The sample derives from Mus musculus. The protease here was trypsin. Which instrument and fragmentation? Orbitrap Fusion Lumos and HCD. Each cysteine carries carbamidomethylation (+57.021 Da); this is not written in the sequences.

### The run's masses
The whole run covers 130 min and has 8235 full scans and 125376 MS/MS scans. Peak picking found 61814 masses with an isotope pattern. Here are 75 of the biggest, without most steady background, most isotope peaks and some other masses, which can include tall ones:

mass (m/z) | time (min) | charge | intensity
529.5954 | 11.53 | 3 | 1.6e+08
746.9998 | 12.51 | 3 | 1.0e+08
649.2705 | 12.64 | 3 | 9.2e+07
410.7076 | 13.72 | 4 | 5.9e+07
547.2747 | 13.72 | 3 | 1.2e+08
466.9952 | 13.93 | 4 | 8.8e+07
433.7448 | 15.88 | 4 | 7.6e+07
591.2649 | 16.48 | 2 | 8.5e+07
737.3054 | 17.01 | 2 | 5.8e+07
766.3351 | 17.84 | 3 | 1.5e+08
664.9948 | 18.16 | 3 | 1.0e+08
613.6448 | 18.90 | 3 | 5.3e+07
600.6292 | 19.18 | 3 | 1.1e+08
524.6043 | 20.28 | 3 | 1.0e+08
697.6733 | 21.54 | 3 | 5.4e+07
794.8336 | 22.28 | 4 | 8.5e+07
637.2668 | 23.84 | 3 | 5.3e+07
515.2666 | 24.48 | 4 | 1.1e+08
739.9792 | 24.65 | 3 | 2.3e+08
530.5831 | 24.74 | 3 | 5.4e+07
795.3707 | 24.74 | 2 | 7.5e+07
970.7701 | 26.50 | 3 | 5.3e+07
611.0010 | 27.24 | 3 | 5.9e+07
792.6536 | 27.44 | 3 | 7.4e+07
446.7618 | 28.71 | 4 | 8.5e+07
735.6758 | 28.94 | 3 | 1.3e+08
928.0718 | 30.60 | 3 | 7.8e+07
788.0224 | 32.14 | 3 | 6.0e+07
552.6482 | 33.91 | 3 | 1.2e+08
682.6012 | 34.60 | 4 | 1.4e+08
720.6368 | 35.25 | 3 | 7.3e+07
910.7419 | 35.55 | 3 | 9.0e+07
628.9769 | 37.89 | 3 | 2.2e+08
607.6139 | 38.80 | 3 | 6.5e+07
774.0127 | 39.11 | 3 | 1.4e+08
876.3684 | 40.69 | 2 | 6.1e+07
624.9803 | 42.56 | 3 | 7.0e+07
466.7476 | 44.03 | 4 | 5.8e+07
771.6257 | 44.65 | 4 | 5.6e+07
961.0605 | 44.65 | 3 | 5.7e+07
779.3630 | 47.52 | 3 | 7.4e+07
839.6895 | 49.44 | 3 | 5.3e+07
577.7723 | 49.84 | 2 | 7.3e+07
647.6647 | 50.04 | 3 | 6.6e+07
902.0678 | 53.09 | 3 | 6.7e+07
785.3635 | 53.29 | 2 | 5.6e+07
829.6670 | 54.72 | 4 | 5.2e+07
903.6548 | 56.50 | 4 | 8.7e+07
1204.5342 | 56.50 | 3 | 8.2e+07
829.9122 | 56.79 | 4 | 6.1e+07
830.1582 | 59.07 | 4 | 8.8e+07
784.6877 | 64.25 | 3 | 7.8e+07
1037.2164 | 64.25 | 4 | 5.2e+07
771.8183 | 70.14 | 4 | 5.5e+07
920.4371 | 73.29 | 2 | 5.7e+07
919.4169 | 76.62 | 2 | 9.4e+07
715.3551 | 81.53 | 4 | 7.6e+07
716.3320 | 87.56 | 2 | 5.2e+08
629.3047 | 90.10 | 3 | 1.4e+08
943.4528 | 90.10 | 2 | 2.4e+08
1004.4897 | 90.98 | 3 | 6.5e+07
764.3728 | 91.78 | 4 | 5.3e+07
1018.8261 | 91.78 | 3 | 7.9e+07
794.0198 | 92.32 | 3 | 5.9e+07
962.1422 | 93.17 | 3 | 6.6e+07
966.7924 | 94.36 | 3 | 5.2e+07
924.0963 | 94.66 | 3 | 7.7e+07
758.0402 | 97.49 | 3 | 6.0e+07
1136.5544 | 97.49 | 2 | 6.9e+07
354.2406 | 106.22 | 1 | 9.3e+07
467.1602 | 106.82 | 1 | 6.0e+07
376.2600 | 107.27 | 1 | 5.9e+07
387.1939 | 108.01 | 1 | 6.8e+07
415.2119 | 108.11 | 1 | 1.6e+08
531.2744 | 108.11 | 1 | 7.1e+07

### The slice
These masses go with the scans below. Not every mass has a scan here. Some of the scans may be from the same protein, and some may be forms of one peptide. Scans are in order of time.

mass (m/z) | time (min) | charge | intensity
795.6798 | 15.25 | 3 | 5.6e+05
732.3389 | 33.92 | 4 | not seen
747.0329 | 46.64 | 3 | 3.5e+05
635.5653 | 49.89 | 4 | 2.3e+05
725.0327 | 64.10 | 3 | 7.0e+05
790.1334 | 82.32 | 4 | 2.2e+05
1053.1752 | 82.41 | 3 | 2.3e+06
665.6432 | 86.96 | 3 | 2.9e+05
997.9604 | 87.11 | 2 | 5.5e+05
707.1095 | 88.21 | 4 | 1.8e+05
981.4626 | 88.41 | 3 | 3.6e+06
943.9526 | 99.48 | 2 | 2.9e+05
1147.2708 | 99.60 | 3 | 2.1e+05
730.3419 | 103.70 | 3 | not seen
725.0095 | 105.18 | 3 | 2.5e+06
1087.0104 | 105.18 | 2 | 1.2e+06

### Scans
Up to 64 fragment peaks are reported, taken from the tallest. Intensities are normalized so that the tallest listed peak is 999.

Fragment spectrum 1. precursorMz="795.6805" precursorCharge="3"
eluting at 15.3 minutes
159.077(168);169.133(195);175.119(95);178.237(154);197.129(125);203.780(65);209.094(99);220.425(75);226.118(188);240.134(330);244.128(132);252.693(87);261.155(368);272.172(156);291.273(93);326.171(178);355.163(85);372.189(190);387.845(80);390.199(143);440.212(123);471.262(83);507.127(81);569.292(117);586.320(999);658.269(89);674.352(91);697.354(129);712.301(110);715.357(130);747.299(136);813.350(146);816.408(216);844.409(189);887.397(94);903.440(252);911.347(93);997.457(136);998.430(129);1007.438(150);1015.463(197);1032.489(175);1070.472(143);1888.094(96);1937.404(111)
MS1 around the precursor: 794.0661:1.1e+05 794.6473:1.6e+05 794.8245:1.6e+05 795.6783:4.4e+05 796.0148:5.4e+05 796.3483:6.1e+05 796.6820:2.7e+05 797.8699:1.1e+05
Assignments: 261.16: y2 +NK | 390.20: y3 +E | 586.32: y5 +PV | 715.36: y6 +E | 816.41: y7 +T | 903.44: y8 +S | 1032.49: y9 +E | 159.08: b2 +GT | 998.43: b19++ | 244.13: y2-NH3 | 372.19: y3-H2O | 471.26: y4-H2O | 569.29: y5-NH3 | 697.35: y6-H2O | 1015.46: y9-NH3 | 240.13: b3-H2O | 1070.47: b11-H3PO4 | 169.13: internal PV-CO | 197.13: internal PV | 326.17: internal EPV | 440.21: internal PVEN
Call: GTVTGERQS(ph)GDGQESTEPVENK 0.65; else GTVT(ph)GERQSGDGQESTEPVENK 0.25
Too few site-determining ions to place the modification firmly.

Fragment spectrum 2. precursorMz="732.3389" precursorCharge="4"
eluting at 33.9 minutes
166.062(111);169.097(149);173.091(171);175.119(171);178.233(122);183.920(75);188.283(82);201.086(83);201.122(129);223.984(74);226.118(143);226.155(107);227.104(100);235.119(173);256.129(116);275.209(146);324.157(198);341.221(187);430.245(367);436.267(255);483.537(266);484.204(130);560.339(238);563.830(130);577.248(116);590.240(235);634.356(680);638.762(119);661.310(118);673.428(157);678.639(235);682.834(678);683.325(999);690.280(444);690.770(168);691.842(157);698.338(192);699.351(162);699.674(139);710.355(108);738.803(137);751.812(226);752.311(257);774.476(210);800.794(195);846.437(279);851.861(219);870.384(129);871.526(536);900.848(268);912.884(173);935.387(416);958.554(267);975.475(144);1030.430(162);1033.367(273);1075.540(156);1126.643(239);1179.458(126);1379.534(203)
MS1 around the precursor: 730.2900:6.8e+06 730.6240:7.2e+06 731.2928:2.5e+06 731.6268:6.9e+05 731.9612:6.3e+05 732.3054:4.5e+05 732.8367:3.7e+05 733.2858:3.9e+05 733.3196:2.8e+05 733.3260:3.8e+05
Assignments: 275.21: y2 +KK | 560.34: y5 +GLD | 673.43: y6 +I | 774.48: y7 +T | 871.53: y8 +P | 436.27: y8++ | 958.55: y9 +S | 1126.64: y11 +PA | 563.83: y11++ | 201.09: b2 +AE | 900.85: b16++ | 1379.53: b13-H3PO4 | 690.28: b13-H3PO4++ | 738.80: b14-H3PO4++ | 851.86: b16-H3PO4++ | 173.09: a2 | 256.13: internal PAS | 324.16: internal PPE
Call: AEPHSEDDSRDAS(ph)PPEPASPTIGLDKK 0.55; else AEPHS(ph)EDDSRDASPPEPASPTIGLDKK 0.20; else AEPHSEDDS(ph)RDASPPEPASPTIGLDKK 0.15
Too few site-determining ions to place the modification firmly.

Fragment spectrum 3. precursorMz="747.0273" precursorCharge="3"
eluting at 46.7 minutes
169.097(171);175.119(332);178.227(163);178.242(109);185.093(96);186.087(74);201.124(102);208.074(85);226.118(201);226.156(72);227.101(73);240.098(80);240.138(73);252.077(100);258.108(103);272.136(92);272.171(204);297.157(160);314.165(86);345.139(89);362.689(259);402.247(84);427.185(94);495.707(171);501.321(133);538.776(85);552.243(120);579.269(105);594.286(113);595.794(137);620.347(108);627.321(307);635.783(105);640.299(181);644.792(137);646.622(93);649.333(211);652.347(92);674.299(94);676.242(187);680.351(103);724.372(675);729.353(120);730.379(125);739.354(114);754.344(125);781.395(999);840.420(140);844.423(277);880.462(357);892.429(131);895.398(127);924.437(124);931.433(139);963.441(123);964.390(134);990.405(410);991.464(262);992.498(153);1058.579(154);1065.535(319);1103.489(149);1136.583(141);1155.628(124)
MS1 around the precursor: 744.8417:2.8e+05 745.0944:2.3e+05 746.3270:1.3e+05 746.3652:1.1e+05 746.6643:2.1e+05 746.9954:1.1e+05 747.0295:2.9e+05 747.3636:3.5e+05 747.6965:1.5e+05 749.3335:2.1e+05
Assignments: 175.12: y1 +R | 627.32: y7 | 314.17: y7++ | 724.37: y8 +P | 362.69: y8++ | 781.40: y9 +G | 880.46: y10 +V | 1065.54: y13 +GGA | 1136.58: y14 +A | 272.14: b2 +RN(deam) | 990.41: b10 | 495.71: b10++ | 1103.49: b11 +L | 552.24: b11++ | 644.79: b14++ +AGG | 652.35: y16-NH3++ | 680.35: y17-H2O++ | 676.24: b6-H2O | 892.43: b10-H3PO4 | 538.78: b12-H3PO4++ | 595.79: b14-H3PO4++ | 635.78: b14-H2O++ | 169.10: internal PA | 186.09: internal AGG | 226.12: internal PAG | 297.16: internal PAGA
Call: RN(deam)GS(ph)PTPAGALAGGAVGPPGGPGSR 0.90

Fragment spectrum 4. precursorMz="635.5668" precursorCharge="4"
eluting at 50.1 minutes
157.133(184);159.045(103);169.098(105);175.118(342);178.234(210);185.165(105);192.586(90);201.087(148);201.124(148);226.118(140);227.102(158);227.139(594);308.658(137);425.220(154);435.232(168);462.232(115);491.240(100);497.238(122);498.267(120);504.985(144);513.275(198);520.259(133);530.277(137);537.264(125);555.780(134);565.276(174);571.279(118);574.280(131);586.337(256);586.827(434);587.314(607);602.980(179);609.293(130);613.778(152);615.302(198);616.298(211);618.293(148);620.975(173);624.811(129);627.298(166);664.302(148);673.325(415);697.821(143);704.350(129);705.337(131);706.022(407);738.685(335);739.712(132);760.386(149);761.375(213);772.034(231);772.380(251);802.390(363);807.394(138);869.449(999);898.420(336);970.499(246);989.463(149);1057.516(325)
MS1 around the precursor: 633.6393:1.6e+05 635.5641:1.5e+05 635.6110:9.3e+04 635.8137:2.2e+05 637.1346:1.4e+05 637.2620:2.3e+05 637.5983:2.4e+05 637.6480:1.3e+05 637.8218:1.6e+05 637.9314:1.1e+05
Assignments: 175.12: y1 +R | 616.30: y5 | 308.66: y5++ | 673.33: y6 +G | 772.38: y7 +V | 869.45: y8 +P | 435.23: y8++ | 970.50: y9 +T | 1057.52: y10 +S | 705.34: y14++ | 802.39: y16++ +PP | 738.69: y21+++ | 227.14: b2 +(ac)-AL | 520.26: y10-H2O++
Call: (ac)-ALVTVSRS(ph)PPASGHSTPVGPTQDR 0.35; else (ac)-ALVT(ph)VSRSPPASGHSTPVGPTQDR 0.30; else (ac)-ALVTVS(ph)RSPPASGHSTPVGPTQDR 0.20
Too few site-determining ions to place the modification firmly.

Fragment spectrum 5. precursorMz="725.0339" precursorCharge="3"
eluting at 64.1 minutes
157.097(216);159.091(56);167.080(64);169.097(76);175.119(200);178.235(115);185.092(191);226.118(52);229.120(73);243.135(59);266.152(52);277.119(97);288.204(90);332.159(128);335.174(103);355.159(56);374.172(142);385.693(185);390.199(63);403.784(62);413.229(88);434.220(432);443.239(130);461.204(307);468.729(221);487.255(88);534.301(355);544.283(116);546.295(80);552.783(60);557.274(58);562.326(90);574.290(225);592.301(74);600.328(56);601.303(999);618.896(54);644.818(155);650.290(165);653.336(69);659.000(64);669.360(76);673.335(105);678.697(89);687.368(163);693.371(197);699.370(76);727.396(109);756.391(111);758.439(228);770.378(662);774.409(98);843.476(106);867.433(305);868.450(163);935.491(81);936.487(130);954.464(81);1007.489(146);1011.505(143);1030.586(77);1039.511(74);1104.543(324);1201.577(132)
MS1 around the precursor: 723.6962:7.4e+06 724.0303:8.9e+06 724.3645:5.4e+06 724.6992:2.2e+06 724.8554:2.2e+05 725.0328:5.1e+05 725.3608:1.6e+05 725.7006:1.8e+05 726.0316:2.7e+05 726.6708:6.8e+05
Assignments: -
Call: not identified

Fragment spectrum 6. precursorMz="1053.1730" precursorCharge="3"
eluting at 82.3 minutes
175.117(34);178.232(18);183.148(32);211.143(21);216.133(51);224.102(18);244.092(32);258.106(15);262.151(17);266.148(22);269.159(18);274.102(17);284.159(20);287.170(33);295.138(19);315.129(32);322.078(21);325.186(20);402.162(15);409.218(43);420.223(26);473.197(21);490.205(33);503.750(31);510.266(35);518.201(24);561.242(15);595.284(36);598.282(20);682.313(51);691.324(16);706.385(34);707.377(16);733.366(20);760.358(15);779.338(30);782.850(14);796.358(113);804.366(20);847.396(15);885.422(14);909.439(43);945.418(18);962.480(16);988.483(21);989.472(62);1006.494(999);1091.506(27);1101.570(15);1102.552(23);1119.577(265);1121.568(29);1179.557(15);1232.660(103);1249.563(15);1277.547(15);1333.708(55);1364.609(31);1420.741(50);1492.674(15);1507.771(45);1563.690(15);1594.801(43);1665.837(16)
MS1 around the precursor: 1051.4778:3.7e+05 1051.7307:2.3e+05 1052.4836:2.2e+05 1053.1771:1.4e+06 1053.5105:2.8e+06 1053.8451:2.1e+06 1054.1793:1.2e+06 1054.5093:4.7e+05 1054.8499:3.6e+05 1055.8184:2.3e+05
Assignments: 175.12: y1 +R | 262.15: y2 +S | 409.22: y3 +F | 595.28: y5 +GE | 682.31: y6 +S | 796.36: y7 +N | 909.44: y8 +L | 1006.49: y9 +P | 503.75: y9++ | 1119.58: y10 +L | 1232.66: y11 +L | 1333.71: y12 +T | 1420.74: y13 +S | 1507.77: y14 +S | 1594.80: y15 +S | 1665.84: y16 +A | 216.13: b2 +SK | 287.17: b3 +A | 804.37: b8 | 1091.51: b11 +SSL | 1364.61: b14 +SAD | 1492.67: b15 +Q | 1563.69: b16 +A | 779.34: y7-NH3 | 988.48: y9-H2O | 989.47: y9-NH3 | 1101.57: y10-H2O | 1102.55: y10-NH3 | 269.16: b3-H2O | 510.27: b6-H3PO4 | 706.39: b8-H3PO4 | 733.37: b16-H3PO4++ | 183.15: internal LP-CO | 211.14: internal LP | 244.09: internal DQ | 266.15: internal PVS-H2O | 274.10: internal SAD | 284.16: internal PVS | 315.13: internal ADQ | 322.08: internal PGS(ph) | 325.19: internal PLN | 402.16: internal SADQ | 518.20: internal PGS(ph)PV | 598.28: internal PLNSGE
Call: SKAPGS(ph)PVSSLSADQASSSTLLPLNSGEFSR 0.95

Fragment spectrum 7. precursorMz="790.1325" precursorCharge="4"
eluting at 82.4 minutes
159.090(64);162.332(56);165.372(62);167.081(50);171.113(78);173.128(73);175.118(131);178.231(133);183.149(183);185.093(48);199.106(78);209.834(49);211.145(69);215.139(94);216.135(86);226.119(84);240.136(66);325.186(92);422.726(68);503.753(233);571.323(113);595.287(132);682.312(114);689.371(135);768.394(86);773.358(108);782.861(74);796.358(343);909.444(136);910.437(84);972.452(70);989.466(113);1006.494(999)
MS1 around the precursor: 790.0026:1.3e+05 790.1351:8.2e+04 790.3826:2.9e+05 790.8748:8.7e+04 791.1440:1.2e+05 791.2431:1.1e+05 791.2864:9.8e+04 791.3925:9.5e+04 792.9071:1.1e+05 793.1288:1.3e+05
Assignments: 175.12: y1 +R | 595.29: y5 | 682.31: y6 +S | 796.36: y7 +N | 909.44: y8 +L | 1006.49: y9 +P | 503.75: y9++ | 216.14: b2 +SK | 989.47: y9-NH3 | 199.11: b2-NH3 | 773.36: b16-H2O++ | 183.15: internal LP-CO | 211.15: internal LP | 215.14: internal TL | 226.12: internal APG | 325.19: internal PLN
Call: SKAPGS(ph)PVSSLSADQASSSTLLPLNSGEFSR 0.30; else SKAPGSPVSS(ph)LSADQASSSTLLPLNSGEFSR 0.05
Too few site-determining ions to place the modification firmly.

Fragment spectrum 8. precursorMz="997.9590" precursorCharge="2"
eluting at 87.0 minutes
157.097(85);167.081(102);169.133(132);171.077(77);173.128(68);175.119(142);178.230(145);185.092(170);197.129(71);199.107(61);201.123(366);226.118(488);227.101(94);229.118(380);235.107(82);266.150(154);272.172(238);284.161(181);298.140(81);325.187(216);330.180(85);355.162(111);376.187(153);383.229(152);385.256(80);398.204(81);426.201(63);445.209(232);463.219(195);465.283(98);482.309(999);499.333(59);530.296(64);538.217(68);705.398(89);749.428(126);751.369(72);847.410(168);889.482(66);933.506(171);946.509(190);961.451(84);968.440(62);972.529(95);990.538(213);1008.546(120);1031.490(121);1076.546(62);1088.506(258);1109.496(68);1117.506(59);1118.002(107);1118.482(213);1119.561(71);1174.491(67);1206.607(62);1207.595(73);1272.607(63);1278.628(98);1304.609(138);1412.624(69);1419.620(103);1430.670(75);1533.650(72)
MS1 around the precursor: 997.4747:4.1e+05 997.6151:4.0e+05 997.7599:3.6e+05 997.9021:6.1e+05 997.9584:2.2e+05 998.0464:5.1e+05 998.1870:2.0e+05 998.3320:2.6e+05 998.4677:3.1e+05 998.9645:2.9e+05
Assignments: 175.12: y1 +R | 385.26: y3 +PL | 482.31: y4 +P | 847.41: y7 +PTS(ph) | 1031.49: y9 +PS | 1088.51: y10 +G | 1304.61: y12 +SE | 1419.62: y13 +D | 229.12: b2 +DL | 376.19: b3 +F | 463.22: b4 +S | 465.28: y4-NH3 | 749.43: y7-H3PO4 | 933.51: y9-H3PO4 | 990.54: y10-H3PO4 | 1206.61: y12-H3PO4 | 445.21: b4-H2O | 201.12: a2 | 157.10: internal PS-CO | 167.08: internal PS-H2O | 185.09: internal PS | 199.11: internal PT | 235.11: internal FS
Call: DLFSLDSEGPSPTS(ph)PPLR 0.95

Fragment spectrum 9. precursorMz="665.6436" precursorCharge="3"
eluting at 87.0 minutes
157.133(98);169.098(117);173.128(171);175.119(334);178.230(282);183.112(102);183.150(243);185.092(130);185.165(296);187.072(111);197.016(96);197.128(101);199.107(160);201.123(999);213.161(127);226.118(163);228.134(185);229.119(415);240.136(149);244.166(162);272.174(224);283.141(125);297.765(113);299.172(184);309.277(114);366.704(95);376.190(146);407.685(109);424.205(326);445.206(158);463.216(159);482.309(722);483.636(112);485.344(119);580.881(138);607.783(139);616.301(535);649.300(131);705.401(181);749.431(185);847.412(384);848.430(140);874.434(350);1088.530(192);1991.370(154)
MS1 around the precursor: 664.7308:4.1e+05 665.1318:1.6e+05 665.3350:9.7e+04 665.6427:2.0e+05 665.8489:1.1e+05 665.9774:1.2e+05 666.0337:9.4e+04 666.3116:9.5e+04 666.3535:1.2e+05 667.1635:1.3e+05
Same neutral mass as scan 8, in a different charge state and at about the same time. Recurring here: scan 8's b2, b3, b4, y1, y4, y7 and y10.
Assignments: 175.12: y1 +R | 482.31: y4 +PPL | 649.30: y5 +S(ph) | 847.41: y7 +PT | 424.21: y7++ | 1088.53: y10 +GPS | 229.12: b2 +DL | 376.19: b3 +F | 463.22: b4 +S | 749.43: y7-H3PO4 | 445.21: b4-H2O | 201.12: a2 | 185.09: internal PS | 187.07: internal EG | 199.11: internal PT
Call: DLFSLDSEGPSPTS(ph)PPLR 0.85

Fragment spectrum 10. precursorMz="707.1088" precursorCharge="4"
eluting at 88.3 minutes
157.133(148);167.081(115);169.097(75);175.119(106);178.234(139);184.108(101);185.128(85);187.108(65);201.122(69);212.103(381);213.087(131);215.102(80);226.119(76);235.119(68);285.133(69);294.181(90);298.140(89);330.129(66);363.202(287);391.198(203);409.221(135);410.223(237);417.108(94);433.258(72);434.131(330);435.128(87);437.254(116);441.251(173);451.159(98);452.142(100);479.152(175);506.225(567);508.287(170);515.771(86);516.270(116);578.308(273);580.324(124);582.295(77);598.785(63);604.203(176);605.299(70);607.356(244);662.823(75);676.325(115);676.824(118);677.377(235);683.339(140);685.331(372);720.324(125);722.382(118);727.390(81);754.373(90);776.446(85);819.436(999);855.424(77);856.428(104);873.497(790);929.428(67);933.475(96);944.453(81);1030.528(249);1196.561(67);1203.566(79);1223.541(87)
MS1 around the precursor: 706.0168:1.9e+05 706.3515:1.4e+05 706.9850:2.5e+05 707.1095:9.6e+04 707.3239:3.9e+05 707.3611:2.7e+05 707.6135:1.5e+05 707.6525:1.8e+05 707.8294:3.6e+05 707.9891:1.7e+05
Assignments: 582.30: y5 | 683.34: y6 +T | 754.37: y7 +A | 855.42: y8 +T | 185.13: b2 +AL | 157.13: a2
Call: ALLDVLQRPLS(ph)PGNSESLTATANYSK 0.45; else ALLDVLQRPLSPGNSES(ph)LTATANYSK 0.05; else ALLDVLQRPLSPGNS(ph)ESLTATANYSK 0.05
Too few site-determining ions to place the modification firmly.

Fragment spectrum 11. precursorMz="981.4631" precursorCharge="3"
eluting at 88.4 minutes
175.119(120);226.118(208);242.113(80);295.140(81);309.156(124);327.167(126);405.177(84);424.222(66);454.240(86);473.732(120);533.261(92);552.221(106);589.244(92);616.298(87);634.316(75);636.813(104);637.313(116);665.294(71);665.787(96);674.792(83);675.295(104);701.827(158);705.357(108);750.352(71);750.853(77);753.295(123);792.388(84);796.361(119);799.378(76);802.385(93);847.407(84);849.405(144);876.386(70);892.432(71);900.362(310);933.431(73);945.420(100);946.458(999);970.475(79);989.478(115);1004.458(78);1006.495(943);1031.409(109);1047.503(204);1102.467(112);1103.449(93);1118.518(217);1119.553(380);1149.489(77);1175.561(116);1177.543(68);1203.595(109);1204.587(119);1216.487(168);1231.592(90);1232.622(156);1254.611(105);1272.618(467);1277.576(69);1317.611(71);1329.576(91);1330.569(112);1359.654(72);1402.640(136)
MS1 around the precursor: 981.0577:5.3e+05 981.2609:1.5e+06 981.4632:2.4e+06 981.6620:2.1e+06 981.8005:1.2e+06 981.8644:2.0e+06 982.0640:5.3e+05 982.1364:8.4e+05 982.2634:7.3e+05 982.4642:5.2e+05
Against scan 6, the neutral mass is about 215.13 Da lighter. Recurring here: scan 6's y1, y7 and y9. Moved by the same mass: that scan's b8 to 589.24 (b6 here), b11 to 876.39 (b9 here), b14 to 1149.49 (b12 here).
Assignments: 175.12: y1 +R | 796.36: y7 | 1006.50: y9 +PL | 226.12: b3 +APG | 589.24: b6 +S(ph)PV | 876.39: b9 +SSL | 1149.49: b12 +SAD | 665.29: y6-NH3 | 989.48: y9-NH3 | 946.46: y18-NH3++ | 295.14: b4-H3PO4 | 945.42: b10-H2O | 1330.57: b14-H2O
Call: APGS(ph)PVSSLSADQASSSTLLPLNSGEFSR 0.70; else APGSPVS(ph)SLSADQASSSTLLPLNSGEFSR 0.10; else APGSPVSS(ph)LSADQASSSTLLPLNSGEFSR 0.05
Too few site-determining ions to place the modification firmly.

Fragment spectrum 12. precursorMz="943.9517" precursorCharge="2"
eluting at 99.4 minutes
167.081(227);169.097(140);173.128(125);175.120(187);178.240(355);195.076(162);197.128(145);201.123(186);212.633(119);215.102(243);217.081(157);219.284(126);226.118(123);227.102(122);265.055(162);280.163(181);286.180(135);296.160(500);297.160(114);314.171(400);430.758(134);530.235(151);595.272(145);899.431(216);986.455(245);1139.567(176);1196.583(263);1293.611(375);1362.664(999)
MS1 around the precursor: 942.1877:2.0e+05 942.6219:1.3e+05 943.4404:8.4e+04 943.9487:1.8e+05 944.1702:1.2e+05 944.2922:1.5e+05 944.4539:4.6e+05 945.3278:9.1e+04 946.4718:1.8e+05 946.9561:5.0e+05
Assignments: 175.12: y1 +R | 899.43: y7 | 986.46: y8 +S | 1196.58: y10 +PL | 215.10: b2 +(ac)-AT | 314.17: b3 +V | 1362.66: y12-H3PO4 | 296.16: b3-H2O | 286.18: a3 | 173.13: internal TV-CO | 201.12: internal TV
Call: (ac)-ATVIPS(ph)PLSLGEDFYR 0.90

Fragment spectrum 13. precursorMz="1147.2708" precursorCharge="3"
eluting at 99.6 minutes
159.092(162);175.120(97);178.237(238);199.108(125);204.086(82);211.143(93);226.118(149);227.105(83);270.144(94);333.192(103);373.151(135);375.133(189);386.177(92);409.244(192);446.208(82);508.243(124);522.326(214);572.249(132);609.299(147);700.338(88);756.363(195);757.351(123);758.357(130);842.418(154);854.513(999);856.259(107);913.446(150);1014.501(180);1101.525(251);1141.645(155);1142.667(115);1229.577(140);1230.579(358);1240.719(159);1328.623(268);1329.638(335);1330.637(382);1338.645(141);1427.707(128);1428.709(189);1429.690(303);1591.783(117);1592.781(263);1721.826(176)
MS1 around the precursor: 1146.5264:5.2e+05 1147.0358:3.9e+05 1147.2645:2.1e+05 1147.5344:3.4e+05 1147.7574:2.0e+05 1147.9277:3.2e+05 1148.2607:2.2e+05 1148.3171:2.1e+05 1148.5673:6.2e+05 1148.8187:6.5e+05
Assignments: -
Call: no confident match

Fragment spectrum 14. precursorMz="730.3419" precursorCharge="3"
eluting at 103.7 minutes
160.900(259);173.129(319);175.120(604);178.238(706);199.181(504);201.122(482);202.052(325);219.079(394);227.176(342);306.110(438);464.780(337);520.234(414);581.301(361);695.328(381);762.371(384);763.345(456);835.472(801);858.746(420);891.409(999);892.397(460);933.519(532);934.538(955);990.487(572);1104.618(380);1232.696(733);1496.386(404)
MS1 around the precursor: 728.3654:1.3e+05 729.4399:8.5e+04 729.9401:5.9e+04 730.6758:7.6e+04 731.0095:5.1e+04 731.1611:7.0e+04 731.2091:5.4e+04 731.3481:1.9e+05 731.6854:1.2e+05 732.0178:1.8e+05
Assignments: 175.12: y1 +R | 520.23: y4 +EES | 762.37: y6 +EL | 891.41: y7 +E | 990.49: y8 +V | 219.08: b2 +AM(ox) | 306.11: b3 +S
Call: AM(ox)SIAS(ph)ILTNTVEELEESR 0.50; else AM(ox)SIASILT(ph)NTVEELEESR 0.20; else AM(ox)S(ph)IASILTNTVEELEESR 0.10; else AM(ox)SIASILTNT(ph)VEELEESR 0.05
Too few site-determining ions to place the modification firmly.

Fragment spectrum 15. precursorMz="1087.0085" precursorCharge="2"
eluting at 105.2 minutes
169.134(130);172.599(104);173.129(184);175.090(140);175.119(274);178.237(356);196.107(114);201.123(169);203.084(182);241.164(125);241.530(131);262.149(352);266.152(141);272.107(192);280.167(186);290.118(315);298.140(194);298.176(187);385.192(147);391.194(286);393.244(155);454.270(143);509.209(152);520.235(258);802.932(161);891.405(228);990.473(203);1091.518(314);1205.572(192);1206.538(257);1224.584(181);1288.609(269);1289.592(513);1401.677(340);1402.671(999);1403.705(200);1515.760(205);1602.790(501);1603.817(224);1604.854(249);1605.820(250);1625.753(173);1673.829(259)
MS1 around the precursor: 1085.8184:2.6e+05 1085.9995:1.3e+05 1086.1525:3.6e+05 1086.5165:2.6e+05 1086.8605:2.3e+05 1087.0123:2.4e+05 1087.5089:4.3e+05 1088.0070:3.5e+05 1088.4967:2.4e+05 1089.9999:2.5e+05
Assignments: 175.12: y1 +R | 262.15: y2 +S | 391.19: y3 +E | 520.24: y4 +E | 891.41: y7 +EEL | 990.47: y8 +V | 1091.52: y9 +T | 1205.57: y10 +N | 203.08: b2 +AM | 290.12: b3 +S | 1288.61: y11-H3PO4 | 1401.68: y12-H3PO4 | 272.11: b3-H2O | 385.19: b4-H2O | 175.09: a2
Call: AMSIASILT(ph)NTVEELEESR 0.95

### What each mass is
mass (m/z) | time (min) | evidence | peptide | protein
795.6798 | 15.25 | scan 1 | GTVTGERQS(ph)GDGQESTEPVENK (site uncertain) | Casc3
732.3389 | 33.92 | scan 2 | AEPHSEDDSRDAS(ph)PPEPASPTIGLDKK (site uncertain) | Samd14
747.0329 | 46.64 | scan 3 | RN(deam)GS(ph)PTPAGALAGGAVGPPGGPGSR | Fam117b
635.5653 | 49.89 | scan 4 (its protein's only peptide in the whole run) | (ac)-ALVTVSRS(ph)PPASGHSTPVGPTQDR (site uncertain) | Ssh3 (rests on one peptide)
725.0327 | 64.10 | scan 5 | unassigned | -
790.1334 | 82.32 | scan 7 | SKAPGS(ph)PVSSLSADQASSSTLLPLNSGEFSR (only a guess) | Aspscr1, if the peptide is right
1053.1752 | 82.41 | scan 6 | SKAPGS(ph)PVSSLSADQASSSTLLPLNSGEFSR | Aspscr1
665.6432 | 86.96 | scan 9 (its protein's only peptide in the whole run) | DLFSLDSEGPSPTS(ph)PPLR | Pagr1a (rests on one peptide)
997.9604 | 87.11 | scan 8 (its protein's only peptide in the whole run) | DLFSLDSEGPSPTS(ph)PPLR | Pagr1a (rests on one peptide)
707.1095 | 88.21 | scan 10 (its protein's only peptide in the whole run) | ALLDVLQRPLS(ph)PGNSESLTATANYSK (only a guess) | Kalrn, if the peptide is right (rests on one peptide)
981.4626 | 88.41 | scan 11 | APGS(ph)PVSSLSADQASSSTLLPLNSGEFSR (site uncertain) | Aspscr1
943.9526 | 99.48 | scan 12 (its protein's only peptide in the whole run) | (ac)-ATVIPS(ph)PLSLGEDFYR | Dpf1 (rests on one peptide)
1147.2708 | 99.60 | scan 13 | unassigned | -
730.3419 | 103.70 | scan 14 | AM(ox)SIAS(ph)ILTNTVEELEESR (site uncertain) | Scn1a
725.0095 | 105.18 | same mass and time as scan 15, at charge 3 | AMSIASILT(ph)NTVEELEESR | Scn1a
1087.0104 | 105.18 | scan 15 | AMSIASILT(ph)NTVEELEESR | Scn1a

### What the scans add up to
- Scans 6 and 11: 2 peptides of Tether containing UBX domain for GLUT4 (Aspscr1, Q8VBT9). These scans cover residues 188-218 of its 550 residues. Scan 7 may belong here too.